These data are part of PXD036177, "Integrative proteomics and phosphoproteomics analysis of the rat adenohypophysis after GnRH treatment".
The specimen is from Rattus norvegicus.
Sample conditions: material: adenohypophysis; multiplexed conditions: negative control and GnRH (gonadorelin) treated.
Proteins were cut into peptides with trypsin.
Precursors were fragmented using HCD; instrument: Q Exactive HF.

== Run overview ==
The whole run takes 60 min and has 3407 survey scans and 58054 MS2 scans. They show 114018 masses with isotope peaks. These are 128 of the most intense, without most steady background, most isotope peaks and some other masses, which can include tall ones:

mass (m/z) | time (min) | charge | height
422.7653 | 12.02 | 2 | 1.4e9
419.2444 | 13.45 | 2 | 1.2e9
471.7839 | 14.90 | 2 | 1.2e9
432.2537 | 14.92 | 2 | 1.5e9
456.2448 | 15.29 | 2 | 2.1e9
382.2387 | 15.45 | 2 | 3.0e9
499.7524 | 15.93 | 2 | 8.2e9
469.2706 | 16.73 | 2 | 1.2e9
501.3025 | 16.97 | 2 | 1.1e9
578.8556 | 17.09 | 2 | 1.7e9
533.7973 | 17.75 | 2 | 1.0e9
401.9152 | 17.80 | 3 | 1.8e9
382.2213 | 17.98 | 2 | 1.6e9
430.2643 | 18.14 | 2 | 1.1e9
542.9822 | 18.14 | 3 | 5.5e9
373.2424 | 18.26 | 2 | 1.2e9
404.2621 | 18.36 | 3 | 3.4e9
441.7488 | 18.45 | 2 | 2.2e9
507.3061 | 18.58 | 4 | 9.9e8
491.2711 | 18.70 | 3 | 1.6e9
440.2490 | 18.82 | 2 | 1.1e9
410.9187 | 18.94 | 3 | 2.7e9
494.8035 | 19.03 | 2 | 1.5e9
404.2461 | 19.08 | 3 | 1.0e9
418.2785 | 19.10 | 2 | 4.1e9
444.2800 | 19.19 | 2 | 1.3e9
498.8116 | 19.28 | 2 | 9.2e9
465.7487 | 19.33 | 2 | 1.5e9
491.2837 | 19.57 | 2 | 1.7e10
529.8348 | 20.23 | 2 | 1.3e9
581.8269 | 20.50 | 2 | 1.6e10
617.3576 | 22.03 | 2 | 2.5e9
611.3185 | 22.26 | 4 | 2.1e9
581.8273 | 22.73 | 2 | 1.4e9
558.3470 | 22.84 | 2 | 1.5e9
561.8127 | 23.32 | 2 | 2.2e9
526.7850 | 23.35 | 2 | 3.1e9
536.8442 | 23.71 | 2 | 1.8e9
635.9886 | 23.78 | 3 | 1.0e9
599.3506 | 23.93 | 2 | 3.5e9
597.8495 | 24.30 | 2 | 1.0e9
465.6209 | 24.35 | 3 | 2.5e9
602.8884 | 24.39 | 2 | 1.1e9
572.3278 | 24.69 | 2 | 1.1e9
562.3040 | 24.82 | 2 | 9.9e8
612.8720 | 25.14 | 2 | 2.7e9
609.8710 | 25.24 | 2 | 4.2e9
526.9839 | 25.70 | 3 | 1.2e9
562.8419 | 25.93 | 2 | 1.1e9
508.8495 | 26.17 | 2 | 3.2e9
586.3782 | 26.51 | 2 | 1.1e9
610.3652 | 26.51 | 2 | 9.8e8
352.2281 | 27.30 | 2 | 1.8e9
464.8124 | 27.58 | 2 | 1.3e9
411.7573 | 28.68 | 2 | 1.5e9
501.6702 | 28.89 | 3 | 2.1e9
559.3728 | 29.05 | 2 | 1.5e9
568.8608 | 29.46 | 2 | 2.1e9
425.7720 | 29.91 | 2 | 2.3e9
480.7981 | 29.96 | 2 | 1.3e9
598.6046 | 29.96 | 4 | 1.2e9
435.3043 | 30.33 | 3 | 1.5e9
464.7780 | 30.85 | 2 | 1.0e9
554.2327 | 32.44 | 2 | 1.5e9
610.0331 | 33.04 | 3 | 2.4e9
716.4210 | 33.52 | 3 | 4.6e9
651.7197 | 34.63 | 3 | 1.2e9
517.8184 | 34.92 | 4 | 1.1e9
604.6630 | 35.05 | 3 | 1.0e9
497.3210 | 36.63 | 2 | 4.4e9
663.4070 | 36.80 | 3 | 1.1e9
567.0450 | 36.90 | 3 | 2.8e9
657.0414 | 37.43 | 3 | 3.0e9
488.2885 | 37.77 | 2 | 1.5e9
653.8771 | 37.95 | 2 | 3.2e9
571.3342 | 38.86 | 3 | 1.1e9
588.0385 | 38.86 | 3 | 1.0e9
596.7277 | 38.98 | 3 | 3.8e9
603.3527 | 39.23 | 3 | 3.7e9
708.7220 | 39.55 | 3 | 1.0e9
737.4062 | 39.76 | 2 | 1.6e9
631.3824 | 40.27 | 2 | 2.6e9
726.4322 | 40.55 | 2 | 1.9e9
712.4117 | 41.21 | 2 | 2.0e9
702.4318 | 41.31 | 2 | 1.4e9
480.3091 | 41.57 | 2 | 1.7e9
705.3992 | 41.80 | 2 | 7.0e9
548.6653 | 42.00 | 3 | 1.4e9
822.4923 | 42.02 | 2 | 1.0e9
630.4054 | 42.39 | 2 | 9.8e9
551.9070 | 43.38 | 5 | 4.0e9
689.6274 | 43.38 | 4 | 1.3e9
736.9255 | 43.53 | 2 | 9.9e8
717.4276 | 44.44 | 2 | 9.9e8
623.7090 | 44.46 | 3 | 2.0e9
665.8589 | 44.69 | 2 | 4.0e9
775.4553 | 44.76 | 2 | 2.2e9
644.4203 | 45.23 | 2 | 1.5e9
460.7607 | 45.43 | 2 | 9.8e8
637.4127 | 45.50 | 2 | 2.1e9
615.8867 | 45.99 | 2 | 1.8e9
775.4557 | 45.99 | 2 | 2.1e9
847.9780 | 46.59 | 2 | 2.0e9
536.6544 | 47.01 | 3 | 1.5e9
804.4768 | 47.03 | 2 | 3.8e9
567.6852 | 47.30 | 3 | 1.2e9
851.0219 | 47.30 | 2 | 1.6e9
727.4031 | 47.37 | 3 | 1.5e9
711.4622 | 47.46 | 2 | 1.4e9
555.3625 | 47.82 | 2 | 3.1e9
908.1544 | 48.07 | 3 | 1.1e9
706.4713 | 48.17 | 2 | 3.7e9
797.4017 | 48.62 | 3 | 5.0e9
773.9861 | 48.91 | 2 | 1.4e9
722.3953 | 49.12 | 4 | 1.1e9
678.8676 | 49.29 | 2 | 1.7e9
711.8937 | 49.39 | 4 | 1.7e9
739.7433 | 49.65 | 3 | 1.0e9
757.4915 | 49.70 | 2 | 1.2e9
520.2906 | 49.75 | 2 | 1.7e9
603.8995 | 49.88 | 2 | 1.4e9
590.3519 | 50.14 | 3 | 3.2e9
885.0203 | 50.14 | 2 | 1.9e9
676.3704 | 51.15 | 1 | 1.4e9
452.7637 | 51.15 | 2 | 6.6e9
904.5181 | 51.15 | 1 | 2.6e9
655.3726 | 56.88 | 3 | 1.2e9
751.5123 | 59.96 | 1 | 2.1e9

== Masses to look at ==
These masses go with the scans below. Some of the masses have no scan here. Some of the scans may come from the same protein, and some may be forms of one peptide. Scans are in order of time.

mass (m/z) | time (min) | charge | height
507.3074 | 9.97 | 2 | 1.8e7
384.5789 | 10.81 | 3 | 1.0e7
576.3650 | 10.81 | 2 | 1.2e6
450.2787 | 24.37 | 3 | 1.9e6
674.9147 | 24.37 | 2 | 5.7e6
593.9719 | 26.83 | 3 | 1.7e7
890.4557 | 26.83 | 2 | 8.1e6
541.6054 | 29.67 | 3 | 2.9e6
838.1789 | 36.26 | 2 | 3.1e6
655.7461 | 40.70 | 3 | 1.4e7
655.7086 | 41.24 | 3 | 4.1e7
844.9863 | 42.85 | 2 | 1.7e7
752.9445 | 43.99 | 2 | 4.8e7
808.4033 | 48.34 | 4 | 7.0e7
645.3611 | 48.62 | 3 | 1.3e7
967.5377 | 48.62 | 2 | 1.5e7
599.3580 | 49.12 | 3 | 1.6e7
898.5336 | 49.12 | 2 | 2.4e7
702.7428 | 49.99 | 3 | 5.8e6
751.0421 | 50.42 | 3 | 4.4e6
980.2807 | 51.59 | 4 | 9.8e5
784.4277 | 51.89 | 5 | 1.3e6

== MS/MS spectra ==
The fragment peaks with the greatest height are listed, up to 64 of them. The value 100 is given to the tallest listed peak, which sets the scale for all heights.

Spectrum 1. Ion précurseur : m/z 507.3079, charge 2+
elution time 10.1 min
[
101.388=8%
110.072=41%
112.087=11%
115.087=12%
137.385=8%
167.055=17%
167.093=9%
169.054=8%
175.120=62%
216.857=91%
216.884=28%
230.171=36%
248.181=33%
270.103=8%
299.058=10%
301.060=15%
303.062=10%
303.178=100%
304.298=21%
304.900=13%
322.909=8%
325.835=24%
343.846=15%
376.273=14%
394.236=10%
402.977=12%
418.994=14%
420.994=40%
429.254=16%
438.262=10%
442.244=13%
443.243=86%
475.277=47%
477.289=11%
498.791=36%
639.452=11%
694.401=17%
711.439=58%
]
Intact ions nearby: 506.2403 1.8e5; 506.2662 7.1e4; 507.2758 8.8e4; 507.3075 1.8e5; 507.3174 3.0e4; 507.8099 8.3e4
Ion assignments: no ion series assigned
Suggested sequence: unknown

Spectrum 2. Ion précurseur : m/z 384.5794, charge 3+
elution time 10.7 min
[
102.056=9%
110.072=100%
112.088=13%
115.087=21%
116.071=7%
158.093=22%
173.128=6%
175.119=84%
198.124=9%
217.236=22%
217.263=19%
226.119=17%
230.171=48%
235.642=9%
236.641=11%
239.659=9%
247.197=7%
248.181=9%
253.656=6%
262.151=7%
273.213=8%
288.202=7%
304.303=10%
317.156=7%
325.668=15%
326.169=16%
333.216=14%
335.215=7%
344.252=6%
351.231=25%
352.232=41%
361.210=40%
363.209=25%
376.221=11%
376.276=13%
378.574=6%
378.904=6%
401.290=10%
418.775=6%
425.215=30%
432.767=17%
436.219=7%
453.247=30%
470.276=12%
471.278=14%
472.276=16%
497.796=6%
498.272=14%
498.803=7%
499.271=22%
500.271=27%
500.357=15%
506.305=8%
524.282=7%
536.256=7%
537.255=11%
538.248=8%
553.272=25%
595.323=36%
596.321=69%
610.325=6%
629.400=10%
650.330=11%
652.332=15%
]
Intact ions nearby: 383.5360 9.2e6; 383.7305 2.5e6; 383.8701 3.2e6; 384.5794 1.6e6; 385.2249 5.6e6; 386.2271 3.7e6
Ion assignments:
175.12,y1
288.20,y2
401.29,y3
500.36,y4
629.40,y5
376.22,b4^2+
432.77,b5^2+
158.09,y1-17
506.31,b2-17
253.66,b2-17^2+
378.57,prec-18^3+
378.90,prec-17^3+
102.06,imm. E
110.07,imm. H
112.09,imm. R-17
230.17,whole tag
Suggested sequence: [TMT6plex]-RHEVLIR
Probability correct: 85%
Alternative assignments: none of these - 15%
Protein: Rab-like protein 3 (Rabl3, A0A8I5ZPU0)

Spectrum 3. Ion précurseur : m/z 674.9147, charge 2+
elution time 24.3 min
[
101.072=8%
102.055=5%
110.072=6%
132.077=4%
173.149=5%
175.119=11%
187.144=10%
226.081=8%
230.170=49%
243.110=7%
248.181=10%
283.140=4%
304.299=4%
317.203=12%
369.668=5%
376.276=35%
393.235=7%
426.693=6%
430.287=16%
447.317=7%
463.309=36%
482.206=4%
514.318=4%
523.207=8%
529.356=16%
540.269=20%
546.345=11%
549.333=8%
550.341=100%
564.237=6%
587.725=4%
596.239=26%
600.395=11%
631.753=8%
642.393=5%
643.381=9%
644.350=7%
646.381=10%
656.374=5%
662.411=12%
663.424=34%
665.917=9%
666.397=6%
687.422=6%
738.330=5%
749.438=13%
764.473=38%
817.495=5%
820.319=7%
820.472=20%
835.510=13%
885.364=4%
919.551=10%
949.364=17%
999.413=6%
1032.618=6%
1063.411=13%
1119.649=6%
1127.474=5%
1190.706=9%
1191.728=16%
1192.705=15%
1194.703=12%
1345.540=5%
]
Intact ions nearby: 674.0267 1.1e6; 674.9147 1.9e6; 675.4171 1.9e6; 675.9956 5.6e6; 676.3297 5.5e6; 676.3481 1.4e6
Ion assignments:
376.28,y1
447.32,y2
662.41,y5
749.44,y6
820.47,y7
919.55,y8
1032.62,y9
317.20,b1
430.29,b2
529.36,b3
600.40,b4
687.42,b5
665.92,prec-18^2+
666.40,prec-17^2+
230.17,whole tag
Suggested sequence: [TMT6plex]-SLVASGGTAK[TMT6plex]
Probability correct: 99%
Protein: Bifunctional purine biosynthesis protein ATIC (Atic, O35567)

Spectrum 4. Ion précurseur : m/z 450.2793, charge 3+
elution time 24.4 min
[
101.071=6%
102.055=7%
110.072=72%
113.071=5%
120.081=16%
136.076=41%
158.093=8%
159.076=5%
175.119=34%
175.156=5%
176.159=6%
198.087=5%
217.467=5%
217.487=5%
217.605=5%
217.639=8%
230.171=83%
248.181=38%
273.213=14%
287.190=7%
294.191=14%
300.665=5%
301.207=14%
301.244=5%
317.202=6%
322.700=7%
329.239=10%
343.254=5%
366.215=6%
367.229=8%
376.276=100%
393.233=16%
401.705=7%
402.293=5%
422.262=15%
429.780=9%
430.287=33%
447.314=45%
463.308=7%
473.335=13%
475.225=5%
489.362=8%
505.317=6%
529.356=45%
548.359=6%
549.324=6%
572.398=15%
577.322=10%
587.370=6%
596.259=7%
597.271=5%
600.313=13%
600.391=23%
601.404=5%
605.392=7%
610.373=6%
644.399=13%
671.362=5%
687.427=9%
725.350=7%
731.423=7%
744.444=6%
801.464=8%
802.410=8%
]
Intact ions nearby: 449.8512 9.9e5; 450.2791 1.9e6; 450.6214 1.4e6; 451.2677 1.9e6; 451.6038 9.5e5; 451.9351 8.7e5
The same neutral mass as scan 3, in a different charge state and at about the same time. Shared peaks include scan 3's b1, b2, b3, b4, b5, y1 and y2.
Ion assignments:
376.28,y1
447.31,y2
548.36,y3
605.39,y4
317.20,b1
430.29,b2
529.36,b3
600.39,b4
687.43,b5
744.44,b6
801.46,b7
587.37,y4-18
294.19,y4-18^2+
644.40,y5-18
322.70,y5-18^2+
731.42,y6-18
366.22,y6-18^2+
402.29,a2
572.40,a4
230.17,whole tag
Suggested sequence: [TMT6plex]-SLVASGGTAK[TMT6plex]
Probability correct: 99%
Protein: Bifunctional purine biosynthesis protein ATIC (Atic, O35567)

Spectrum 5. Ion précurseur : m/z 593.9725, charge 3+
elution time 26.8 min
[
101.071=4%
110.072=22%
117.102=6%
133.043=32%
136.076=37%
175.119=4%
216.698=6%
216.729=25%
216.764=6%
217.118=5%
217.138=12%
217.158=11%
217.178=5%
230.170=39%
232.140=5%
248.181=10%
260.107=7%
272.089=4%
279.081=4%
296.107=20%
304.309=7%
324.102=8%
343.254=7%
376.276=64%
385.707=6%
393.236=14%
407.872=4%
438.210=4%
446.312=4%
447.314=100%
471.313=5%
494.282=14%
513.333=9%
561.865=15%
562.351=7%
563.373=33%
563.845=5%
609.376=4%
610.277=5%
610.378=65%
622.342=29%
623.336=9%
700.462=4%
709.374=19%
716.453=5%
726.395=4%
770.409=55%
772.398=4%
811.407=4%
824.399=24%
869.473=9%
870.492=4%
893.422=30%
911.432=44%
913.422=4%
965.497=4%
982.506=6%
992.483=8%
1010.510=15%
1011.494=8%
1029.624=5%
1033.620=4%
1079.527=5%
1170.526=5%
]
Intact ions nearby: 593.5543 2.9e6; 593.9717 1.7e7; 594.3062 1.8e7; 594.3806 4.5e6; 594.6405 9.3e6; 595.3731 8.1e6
Ion assignments:
376.28,y1
447.31,y2
610.38,y3
770.41,y4
385.71,y4^2+
869.47,y5
393.24,b1
494.28,b2
622.34,b3
709.37,b4
824.40,b5
911.43,b6
1010.51,b7
1170.53,b8
893.42,b6-18
992.48,b7-18
982.51,a7
260.11,internal VC[Carbamidomethyl]
296.11,internal C[Carbamidomethyl]Y-28
324.10,internal C[Carbamidomethyl]Y
101.07,imm. Q
133.04,imm. C(cam)
136.08,imm. Y
230.17,whole tag
Suggested sequence: [TMT6plex]-YTQSN[Deamidated]SVC[Carbamidomethyl]YAK[TMT6plex]
Probability correct: 99%
Protein: Bifunctional purine biosynthesis protein ATIC (Atic, O35567)

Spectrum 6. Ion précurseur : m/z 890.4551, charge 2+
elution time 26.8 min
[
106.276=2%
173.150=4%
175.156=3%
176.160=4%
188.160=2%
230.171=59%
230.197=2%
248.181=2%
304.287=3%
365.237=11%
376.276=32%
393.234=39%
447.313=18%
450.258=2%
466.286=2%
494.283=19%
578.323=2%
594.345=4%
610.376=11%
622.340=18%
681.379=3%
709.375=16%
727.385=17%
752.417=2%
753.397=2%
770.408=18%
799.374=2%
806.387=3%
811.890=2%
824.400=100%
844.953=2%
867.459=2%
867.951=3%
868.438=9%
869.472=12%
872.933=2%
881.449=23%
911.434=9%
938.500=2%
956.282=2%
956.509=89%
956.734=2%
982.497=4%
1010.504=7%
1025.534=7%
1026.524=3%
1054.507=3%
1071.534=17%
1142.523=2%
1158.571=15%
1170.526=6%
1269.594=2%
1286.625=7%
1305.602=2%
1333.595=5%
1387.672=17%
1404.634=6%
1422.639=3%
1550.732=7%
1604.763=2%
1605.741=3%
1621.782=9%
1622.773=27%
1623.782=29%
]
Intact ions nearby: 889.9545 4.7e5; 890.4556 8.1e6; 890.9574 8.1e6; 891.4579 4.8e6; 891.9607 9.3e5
Same neutral mass as scan 5, at another charge and at about the same time. Shared peaks include that scan's b6, b7, b8, y1, y2, y3, y4 and y5.
Ion assignments:
376.28,y1
447.31,y2
610.38,y3
770.41,y4
869.47,y5
956.51,y6
1071.53,y7
1158.57,y8
1286.63,y9
1387.67,y10
393.23,b1
494.28,b2
622.34,b3
709.38,b4
824.40,b5
911.43,b6
1010.50,b7
1170.53,b8
1333.60,b9
1404.63,b10
938.50,y6-18
1054.51,y7-17
1269.59,y9-17
806.39,b5-18
365.24,a1
466.29,a2
594.35,a3
681.38,a4
1305.60,a9
881.45,prec-18^2+
230.17,whole tag
Suggested sequence: [TMT6plex]-YTQSN[Deamidated]SVC[Carbamidomethyl]YAK[TMT6plex]
Probability correct: 99%
Protein: Bifunctional purine biosynthesis protein ATIC (Atic, O35567)

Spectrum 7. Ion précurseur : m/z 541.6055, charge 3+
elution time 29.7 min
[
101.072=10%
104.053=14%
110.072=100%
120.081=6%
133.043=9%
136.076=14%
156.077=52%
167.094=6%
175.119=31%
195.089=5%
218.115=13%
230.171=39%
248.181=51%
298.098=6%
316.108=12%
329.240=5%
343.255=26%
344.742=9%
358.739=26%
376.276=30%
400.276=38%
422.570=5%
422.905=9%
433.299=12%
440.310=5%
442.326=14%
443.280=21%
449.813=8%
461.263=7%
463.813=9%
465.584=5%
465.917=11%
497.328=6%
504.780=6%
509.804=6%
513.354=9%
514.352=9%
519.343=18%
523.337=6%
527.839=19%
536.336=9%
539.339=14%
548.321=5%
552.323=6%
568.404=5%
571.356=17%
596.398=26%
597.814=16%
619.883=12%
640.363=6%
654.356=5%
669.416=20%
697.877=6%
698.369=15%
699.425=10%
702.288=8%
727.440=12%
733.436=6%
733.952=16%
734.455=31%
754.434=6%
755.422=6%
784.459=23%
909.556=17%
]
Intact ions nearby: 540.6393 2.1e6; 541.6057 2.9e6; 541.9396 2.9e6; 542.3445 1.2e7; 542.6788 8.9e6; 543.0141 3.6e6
Ion assignments:
156.08,y1
316.11,y2
702.29,y6
400.28,b2
497.33,b3
596.40,b4
727.44,b5
784.46,b6
461.26,b7^2+
504.78,b8^2+
597.81,b10^2+
654.36,b11^2+
298.10,y2-18
568.40,a4
104.05,imm. M
110.07,imm. H
133.04,imm. C(cam)
230.17,whole tag
Suggested sequence: [TMT6plex]-GIPVMGHSEGIC[Carbamidomethyl]H
Probability correct: 99%
Protein: Delta-1-pyrroline-5-carboxylate synthase (Aldh18a1, A0A8I6AAN3)

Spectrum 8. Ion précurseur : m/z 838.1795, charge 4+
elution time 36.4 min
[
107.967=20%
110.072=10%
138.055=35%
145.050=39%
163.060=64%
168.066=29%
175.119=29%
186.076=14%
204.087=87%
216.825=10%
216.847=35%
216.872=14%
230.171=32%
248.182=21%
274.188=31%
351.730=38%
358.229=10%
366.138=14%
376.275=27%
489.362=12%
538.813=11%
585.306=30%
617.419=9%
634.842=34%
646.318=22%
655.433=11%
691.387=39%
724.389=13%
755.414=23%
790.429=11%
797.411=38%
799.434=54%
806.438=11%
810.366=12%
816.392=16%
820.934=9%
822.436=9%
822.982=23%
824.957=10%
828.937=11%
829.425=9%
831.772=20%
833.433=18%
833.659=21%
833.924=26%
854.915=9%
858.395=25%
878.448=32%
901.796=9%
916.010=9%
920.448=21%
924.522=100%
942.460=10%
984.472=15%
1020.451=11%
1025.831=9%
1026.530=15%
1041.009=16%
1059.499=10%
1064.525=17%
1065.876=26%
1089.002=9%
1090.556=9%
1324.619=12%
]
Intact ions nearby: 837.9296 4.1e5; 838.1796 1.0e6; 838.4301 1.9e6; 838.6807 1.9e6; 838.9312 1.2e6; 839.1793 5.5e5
Ion assignments:
175.12,y1
274.19,y2
646.32,y5
858.40,y7
797.41,y11^2+
854.92,y12^2+
920.45,y13^2+
984.47,y14^2+
1041.01,y15^2+
1090.56,y16^2+
351.73,b2^2+
585.31,b6^2+
634.84,b7^2+
691.39,b8^2+
755.41,b9^2+
820.93,b10^2+
878.45,b11^2+
942.46,b12^2+
901.80,b17^3+
1025.83,b20^3+
833.43,prec-18^4+
833.66,prec-17^4+
230.17,whole tag
Suggested sequence: [TMT6plex]-K[TMT6plex]N[Deamidated]GSYC[Carbamidomethyl]VLQMDQSYK[TMT6plex]PDENEVR at M+1
Probability correct: 90%
Protein: Bifunctional purine biosynthesis protein ATIC (Atic, O35567)

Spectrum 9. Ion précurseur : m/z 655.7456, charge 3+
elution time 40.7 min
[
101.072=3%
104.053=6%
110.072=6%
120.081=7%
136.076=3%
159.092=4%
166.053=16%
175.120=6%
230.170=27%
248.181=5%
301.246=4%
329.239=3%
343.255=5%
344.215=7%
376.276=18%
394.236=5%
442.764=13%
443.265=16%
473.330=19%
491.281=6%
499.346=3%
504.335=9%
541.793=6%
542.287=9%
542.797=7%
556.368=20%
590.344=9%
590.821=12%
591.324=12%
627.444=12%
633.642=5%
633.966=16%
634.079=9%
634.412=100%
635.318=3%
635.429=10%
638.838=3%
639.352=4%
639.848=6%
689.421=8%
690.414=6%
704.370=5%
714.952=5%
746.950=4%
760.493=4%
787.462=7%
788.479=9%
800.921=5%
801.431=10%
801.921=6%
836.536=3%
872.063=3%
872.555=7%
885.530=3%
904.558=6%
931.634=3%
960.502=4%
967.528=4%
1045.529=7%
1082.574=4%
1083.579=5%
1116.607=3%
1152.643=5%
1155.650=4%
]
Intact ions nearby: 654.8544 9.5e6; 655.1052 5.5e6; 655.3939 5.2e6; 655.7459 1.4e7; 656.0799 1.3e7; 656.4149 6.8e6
Ion assignments:
376.28,y1
473.33,y2
931.63,y4
344.22,b1
491.28,b2
590.34,b3
689.42,b4
788.48,b5
746.95,b9^2+
760.49,a5
634.41,prec-64^3+
104.05,imm. M
120.08,imm. F
230.17,whole tag
Suggested sequence: [TMT6plex]-NFVVVM[Oxidation]VTK[TMT6plex]PK[TMT6plex]
Probability correct: 99%
Protein: UV excision repair protein RAD23 homolog B (Rad23b, Q4KMA2)

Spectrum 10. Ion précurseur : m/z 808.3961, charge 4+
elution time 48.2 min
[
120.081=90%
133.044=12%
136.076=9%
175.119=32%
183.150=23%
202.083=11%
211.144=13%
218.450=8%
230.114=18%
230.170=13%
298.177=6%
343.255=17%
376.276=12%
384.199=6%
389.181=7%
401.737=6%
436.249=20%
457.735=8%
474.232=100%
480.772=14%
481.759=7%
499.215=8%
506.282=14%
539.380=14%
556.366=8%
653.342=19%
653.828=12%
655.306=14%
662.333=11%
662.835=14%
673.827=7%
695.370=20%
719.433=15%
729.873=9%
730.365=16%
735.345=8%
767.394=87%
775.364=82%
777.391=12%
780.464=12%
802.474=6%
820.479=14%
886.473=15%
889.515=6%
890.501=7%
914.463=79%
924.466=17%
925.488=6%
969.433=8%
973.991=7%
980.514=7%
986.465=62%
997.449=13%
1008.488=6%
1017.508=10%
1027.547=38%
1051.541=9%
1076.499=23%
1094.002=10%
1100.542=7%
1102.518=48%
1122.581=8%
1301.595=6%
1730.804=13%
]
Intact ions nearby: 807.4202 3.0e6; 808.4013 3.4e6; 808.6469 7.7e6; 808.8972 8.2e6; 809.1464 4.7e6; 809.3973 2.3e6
Ion assignments:
175.12,y1
474.23,y4
775.36,y13^2+
997.45,y17^2+
1102.52,y19^2+
735.35,y19^3+
506.28,b2
767.39,b4
914.46,b5
1027.55,b6
1094.00,y19-17^2+
886.47,a5
183.15,internal LP-28
202.08,internal SN
211.14,internal LP
298.18,internal PLS
655.31,internal PLSNQD
120.08,imm. F
133.04,imm. C(cam)
230.17,whole tag
Suggested sequence: [TMT6plex]-EFFNFLPLSNQDPAPIREC[Carbamidomethyl]HDPSDR
Probability correct: 90%
Protein: Propionyl-CoA carboxylase beta chain, mitochondrial (Pccb, A6I2G1)

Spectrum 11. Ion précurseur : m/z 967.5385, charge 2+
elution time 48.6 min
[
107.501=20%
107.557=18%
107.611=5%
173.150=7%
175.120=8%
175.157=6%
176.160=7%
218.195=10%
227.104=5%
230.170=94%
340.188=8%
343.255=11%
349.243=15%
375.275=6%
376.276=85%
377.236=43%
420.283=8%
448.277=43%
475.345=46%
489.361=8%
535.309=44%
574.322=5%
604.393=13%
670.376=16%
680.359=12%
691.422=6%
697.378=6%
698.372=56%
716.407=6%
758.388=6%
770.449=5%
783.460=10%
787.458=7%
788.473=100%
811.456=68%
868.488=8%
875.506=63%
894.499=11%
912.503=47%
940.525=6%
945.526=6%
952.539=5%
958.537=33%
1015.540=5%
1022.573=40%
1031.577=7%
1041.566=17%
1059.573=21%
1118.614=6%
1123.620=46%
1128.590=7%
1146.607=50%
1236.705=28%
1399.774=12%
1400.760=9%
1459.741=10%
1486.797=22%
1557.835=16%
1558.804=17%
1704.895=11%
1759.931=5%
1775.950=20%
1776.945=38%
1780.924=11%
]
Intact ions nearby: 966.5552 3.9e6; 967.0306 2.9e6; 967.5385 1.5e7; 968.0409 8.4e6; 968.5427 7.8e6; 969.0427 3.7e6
Ion assignments:
376.28,y1
475.35,y2
604.39,y3
691.42,y4
788.47,y5
875.51,y6
1022.57,y7
1123.62,y8
1236.71,y9
1399.77,y10
1486.80,y11
1557.84,y12
377.24,b1
448.28,b2
535.31,b3
698.37,b4
811.46,b5
912.50,b6
1059.57,b7
1146.61,b8
1459.74,b11
1558.80,b12
680.36,b4-18
894.50,b6-18
1041.57,b7-18
1128.59,b8-18
349.24,a1
420.28,a2
670.38,a4
783.46,a5
1031.58,a7
1118.61,a8
958.54,prec-18^2+
230.17,whole tag
Suggested sequence: [TMT6plex]-FASYLTFSPSEVK[TMT6plex]
Probability correct: 99%
Protein: Delta-1-pyrroline-5-carboxylate synthase (Aldh18a1, A0A8I6AAN3)

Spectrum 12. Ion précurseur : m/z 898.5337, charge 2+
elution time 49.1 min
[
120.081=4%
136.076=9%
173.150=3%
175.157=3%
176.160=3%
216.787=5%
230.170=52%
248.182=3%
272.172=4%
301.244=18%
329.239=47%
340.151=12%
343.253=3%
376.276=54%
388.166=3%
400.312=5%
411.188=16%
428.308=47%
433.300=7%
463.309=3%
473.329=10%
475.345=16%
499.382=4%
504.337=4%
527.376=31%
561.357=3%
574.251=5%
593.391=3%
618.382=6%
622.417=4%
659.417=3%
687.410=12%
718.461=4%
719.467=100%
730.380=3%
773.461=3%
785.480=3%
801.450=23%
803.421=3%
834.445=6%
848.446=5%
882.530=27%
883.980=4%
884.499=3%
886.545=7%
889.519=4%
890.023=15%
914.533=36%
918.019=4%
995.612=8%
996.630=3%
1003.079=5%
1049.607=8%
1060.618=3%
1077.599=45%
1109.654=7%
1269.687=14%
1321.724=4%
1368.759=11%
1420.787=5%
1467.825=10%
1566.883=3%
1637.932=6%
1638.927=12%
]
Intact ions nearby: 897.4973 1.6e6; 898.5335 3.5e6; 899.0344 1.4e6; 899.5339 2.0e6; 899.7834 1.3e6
Ion assignments:
376.28,y1
475.35,y2
622.42,y3
719.47,y4
882.53,y5
995.61,y6
1109.65,y7
1269.69,y8
1368.76,y9
1467.83,y10
329.24,b1
428.31,b2
527.38,b3
687.41,b4
801.45,b5
914.53,b6
1077.60,b7
1321.72,b9
1420.79,b10
301.24,a1
400.31,a2
499.38,a3
773.46,a5
886.55,a6
1049.61,a7
889.52,prec-18^2+
890.02,prec-17^2+
388.17,internal C[Carbamidomethyl]NL
120.08,imm. F
136.08,imm. Y
230.17,whole tag
Suggested sequence: [TMT6plex]-VVVC[Carbamidomethyl]NLYPFVK[TMT6plex]
Probability correct: 99%
Protein: Bifunctional purine biosynthesis protein ATIC (Atic, O35567)

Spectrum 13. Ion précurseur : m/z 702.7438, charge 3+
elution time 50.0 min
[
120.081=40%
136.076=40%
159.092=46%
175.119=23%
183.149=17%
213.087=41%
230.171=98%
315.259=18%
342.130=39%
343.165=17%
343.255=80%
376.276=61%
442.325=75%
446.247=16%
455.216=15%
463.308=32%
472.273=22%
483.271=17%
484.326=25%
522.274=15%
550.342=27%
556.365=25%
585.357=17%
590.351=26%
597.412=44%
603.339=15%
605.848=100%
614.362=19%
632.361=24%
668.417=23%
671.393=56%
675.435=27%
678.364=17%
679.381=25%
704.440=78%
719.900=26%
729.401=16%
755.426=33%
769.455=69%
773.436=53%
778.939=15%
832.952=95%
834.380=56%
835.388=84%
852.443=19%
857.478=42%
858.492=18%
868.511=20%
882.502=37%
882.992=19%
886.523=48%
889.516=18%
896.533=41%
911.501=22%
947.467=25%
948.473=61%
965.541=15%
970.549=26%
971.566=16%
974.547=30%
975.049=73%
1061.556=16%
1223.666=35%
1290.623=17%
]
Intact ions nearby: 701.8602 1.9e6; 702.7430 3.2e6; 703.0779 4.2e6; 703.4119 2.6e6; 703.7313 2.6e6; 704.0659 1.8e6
Ion assignments: no ion series assigned
Suggested sequence: unidentified

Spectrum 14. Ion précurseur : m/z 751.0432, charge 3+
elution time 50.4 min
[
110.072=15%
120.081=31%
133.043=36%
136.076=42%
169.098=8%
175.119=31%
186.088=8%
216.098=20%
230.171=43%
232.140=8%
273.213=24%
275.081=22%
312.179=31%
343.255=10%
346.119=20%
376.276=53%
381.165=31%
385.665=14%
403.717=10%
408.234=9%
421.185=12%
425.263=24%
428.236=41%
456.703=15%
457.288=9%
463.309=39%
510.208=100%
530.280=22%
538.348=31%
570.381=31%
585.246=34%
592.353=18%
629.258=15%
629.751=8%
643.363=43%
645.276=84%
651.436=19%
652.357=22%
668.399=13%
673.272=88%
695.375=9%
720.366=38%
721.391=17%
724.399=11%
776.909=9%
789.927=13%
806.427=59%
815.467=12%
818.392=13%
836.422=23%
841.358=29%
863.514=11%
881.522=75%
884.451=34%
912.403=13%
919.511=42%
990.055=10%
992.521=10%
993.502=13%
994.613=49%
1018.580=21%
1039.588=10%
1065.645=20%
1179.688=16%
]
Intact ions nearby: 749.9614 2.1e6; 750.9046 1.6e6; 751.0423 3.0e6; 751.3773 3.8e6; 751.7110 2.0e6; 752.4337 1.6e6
Ion assignments:
175.12,y1
312.18,y2
425.26,y3
538.35,y4
651.44,y5
881.52,y7
994.61,y8
1065.65,y9
1179.69,y10
789.93,y14^2+
381.17,b1
510.21,b2
673.27,b3
841.36,b5
912.40,b6
408.23,y3-17
863.51,y7-18
645.28,a3
169.10,internal PA
186.09,internal NA
275.08,internal C[Carbamidomethyl]N
346.12,internal AC[Carbamidomethyl]N
585.25,internal PAAC[Carbamidomethyl]NA
110.07,imm. H
133.04,imm. C(cam)
136.08,imm. Y
230.17,whole tag
Suggested sequence: [TMT6plex]-C[Trioxidation]EYPAAC[Carbamidomethyl]NALETLLIHR
Probability correct: 90%
Protein: Delta-1-pyrroline-5-carboxylate synthase (Aldh18a1, A0A8I6AAN3)

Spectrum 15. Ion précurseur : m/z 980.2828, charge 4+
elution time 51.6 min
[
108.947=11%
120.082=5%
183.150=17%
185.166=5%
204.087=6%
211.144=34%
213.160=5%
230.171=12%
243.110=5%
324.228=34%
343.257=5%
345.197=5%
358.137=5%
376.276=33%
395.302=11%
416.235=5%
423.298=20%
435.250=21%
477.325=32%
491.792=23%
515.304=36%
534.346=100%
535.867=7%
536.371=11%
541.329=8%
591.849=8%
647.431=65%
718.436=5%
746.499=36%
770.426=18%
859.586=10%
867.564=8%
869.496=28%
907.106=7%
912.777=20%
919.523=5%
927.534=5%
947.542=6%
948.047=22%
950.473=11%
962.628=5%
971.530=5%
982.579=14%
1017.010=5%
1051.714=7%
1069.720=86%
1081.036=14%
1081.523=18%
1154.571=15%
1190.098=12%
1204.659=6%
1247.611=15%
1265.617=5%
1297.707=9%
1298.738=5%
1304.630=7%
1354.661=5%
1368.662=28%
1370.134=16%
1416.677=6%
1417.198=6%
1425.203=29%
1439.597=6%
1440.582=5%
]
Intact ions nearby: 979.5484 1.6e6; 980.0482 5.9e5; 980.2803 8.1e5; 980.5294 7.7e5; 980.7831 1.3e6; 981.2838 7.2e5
Ion assignments:
376.28,y1
477.33,y2
534.35,y3
647.43,y4
746.50,y5
859.59,y6
1069.72,y8
345.20,b1
416.24,b2
515.30,b3
770.43,b6
869.50,b7
982.58,b8
1017.01,b17^2+
1081.04,b18^2+
1154.57,b19^2+
1190.10,b20^2+
1247.61,b21^2+
1304.63,b22^2+
1368.66,b23^2+
1425.20,b24^2+
1051.71,y8-18
1416.68,b24-17^2+
183.15,internal IP-28
185.17,internal VL-28
211.14,internal IP
213.16,internal VL
243.11,internal NQ
324.23,internal IPL
358.14,internal DNQ
423.30,internal PLLV
120.08,imm. F
230.17,whole tag
Suggested sequence: [TMT6plex]-DAVPTGVLVTN[Deamidated]GDYDREQFADNQIPLLVIGTK[TMT6plex]
Probability correct: 90%
Protein: Rab-like protein 3 (Rabl3, A0A8I5ZPU0)

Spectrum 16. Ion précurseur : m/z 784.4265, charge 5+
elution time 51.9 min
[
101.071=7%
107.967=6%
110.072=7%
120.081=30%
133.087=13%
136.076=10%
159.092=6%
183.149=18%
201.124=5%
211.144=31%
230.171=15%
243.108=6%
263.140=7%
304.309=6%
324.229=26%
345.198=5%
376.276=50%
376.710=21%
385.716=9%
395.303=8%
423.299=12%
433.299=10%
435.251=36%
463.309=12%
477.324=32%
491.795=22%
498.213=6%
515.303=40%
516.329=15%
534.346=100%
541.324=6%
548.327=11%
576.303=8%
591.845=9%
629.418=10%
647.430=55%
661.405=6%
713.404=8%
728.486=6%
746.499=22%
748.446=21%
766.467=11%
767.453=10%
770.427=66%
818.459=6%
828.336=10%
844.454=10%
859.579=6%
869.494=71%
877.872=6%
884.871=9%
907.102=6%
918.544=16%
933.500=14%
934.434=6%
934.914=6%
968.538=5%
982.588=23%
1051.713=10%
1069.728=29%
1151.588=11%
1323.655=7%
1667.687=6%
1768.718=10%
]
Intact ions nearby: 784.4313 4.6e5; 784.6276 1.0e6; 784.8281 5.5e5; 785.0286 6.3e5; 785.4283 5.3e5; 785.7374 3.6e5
The same neutral mass as scan 15, at another charge and at about the same time. Shared peaks include scan 15's b7, y1, y2, y3, y4, y5, y6 and y8.
Ion assignments:
376.28,y1
477.32,y2
534.35,y3
647.43,y4
746.50,y5
859.58,y6
1069.73,y8
345.20,b1
515.30,b3
713.40,b5
770.43,b6
869.49,b7
629.42,y4-18
728.49,y5-18
1051.71,y8-18
183.15,internal IP-28
201.12,internal VT
211.14,internal IP
243.11,internal NQ
324.23,internal IPL
423.30,internal PLLV
101.07,imm. Q
120.08,imm. F
136.08,imm. Y
230.17,whole tag
Suggested sequence: [TMT6plex]-DAVPTGVLVTN[Deamidated]GDYDREQFADNQIPLLVIGTK[TMT6plex]
Probability correct: 65%
Alternative assignments: [TMT6plex]-DAVPTGVLVTNGDYDREQFADN[Deamidated]QIPLLVIGTK[TMT6plex] - 15%; none of these - 20%
Protein: Rab-like protein 3 (Rabl3, A0A8I5ZPU0), if the peptide is right

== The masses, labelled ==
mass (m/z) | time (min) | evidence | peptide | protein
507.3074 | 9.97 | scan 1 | unknown | -
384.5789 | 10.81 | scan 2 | [TMT6plex]-RHEVLIR | Rabl3
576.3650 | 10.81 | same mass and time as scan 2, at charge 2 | [TMT6plex]-RHEVLIR | Rabl3
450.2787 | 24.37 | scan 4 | [TMT6plex]-SLVASGGTAK[TMT6plex] | Atic
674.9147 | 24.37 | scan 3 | [TMT6plex]-SLVASGGTAK[TMT6plex] | Atic
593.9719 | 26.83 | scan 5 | [TMT6plex]-YTQSN[Deamidated]SVC[Carbamidomethyl]YAK[TMT6plex] | Atic
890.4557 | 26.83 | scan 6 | [TMT6plex]-YTQSN[Deamidated]SVC[Carbamidomethyl]YAK[TMT6plex] | Atic
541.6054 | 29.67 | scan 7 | [TMT6plex]-GIPVMGHSEGIC[Carbamidomethyl]H | Aldh18a1
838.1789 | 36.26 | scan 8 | [TMT6plex]-K[TMT6plex]N[Deamidated]GSYC[Carbamidomethyl]VLQMDQSYK[TMT6plex]PDENEVR at M+1 | Atic
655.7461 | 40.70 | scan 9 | [TMT6plex]-NFVVVM[Oxidation]VTK[TMT6plex]PK[TMT6plex] | Rad23b
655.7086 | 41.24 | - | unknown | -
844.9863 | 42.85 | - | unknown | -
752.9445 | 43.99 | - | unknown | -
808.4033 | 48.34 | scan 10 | [TMT6plex]-EFFNFLPLSNQDPAPIREC[Carbamidomethyl]HDPSDR | Pccb
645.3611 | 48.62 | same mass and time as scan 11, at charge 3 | [TMT6plex]-FASYLTFSPSEVK[TMT6plex] | Aldh18a1
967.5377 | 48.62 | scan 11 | [TMT6plex]-FASYLTFSPSEVK[TMT6plex] | Aldh18a1
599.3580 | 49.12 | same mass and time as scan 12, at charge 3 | [TMT6plex]-VVVC[Carbamidomethyl]NLYPFVK[TMT6plex] | Atic
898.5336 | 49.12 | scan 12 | [TMT6plex]-VVVC[Carbamidomethyl]NLYPFVK[TMT6plex] | Atic
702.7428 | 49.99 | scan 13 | unknown | -
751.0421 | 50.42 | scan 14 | [TMT6plex]-C[Trioxidation]EYPAAC[Carbamidomethyl]NALETLLIHR | Aldh18a1
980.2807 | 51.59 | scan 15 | [TMT6plex]-DAVPTGVLVTN[Deamidated]GDYDREQFADNQIPLLVIGTK[TMT6plex] | Rabl3
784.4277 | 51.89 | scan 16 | [TMT6plex]-DAVPTGVLVTN[Deamidated]GDYDREQFADNQIPLLVIGTK[TMT6plex] (uncertain) | Rabl3, if the peptide is right

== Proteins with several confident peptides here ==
- Scans 2 and 15: 2 peptides of Rab-like protein 3 (Rabl3, A0A8I5ZPU0). These scans cover residues 117-148 and 157-163 of its 252 residues. Scan 16 may belong here too.
- Scans 3, 4, 5, 6, 8 and 12: 4 peptides of Bifunctional purine biosynthesis protein ATIC (Atic, O35567). These scans cover residues 30-39, 98-108, 358-379 and 427-437 of its 592 residues.
- Scans 7, 11 and 14: 3 peptides of Delta-1-pyrroline-5-carboxylate synthase (Aldh18a1, A0A8I6AAN3). These scans cover residues 573-585, 606-622 and 650-662 of its 795 residues.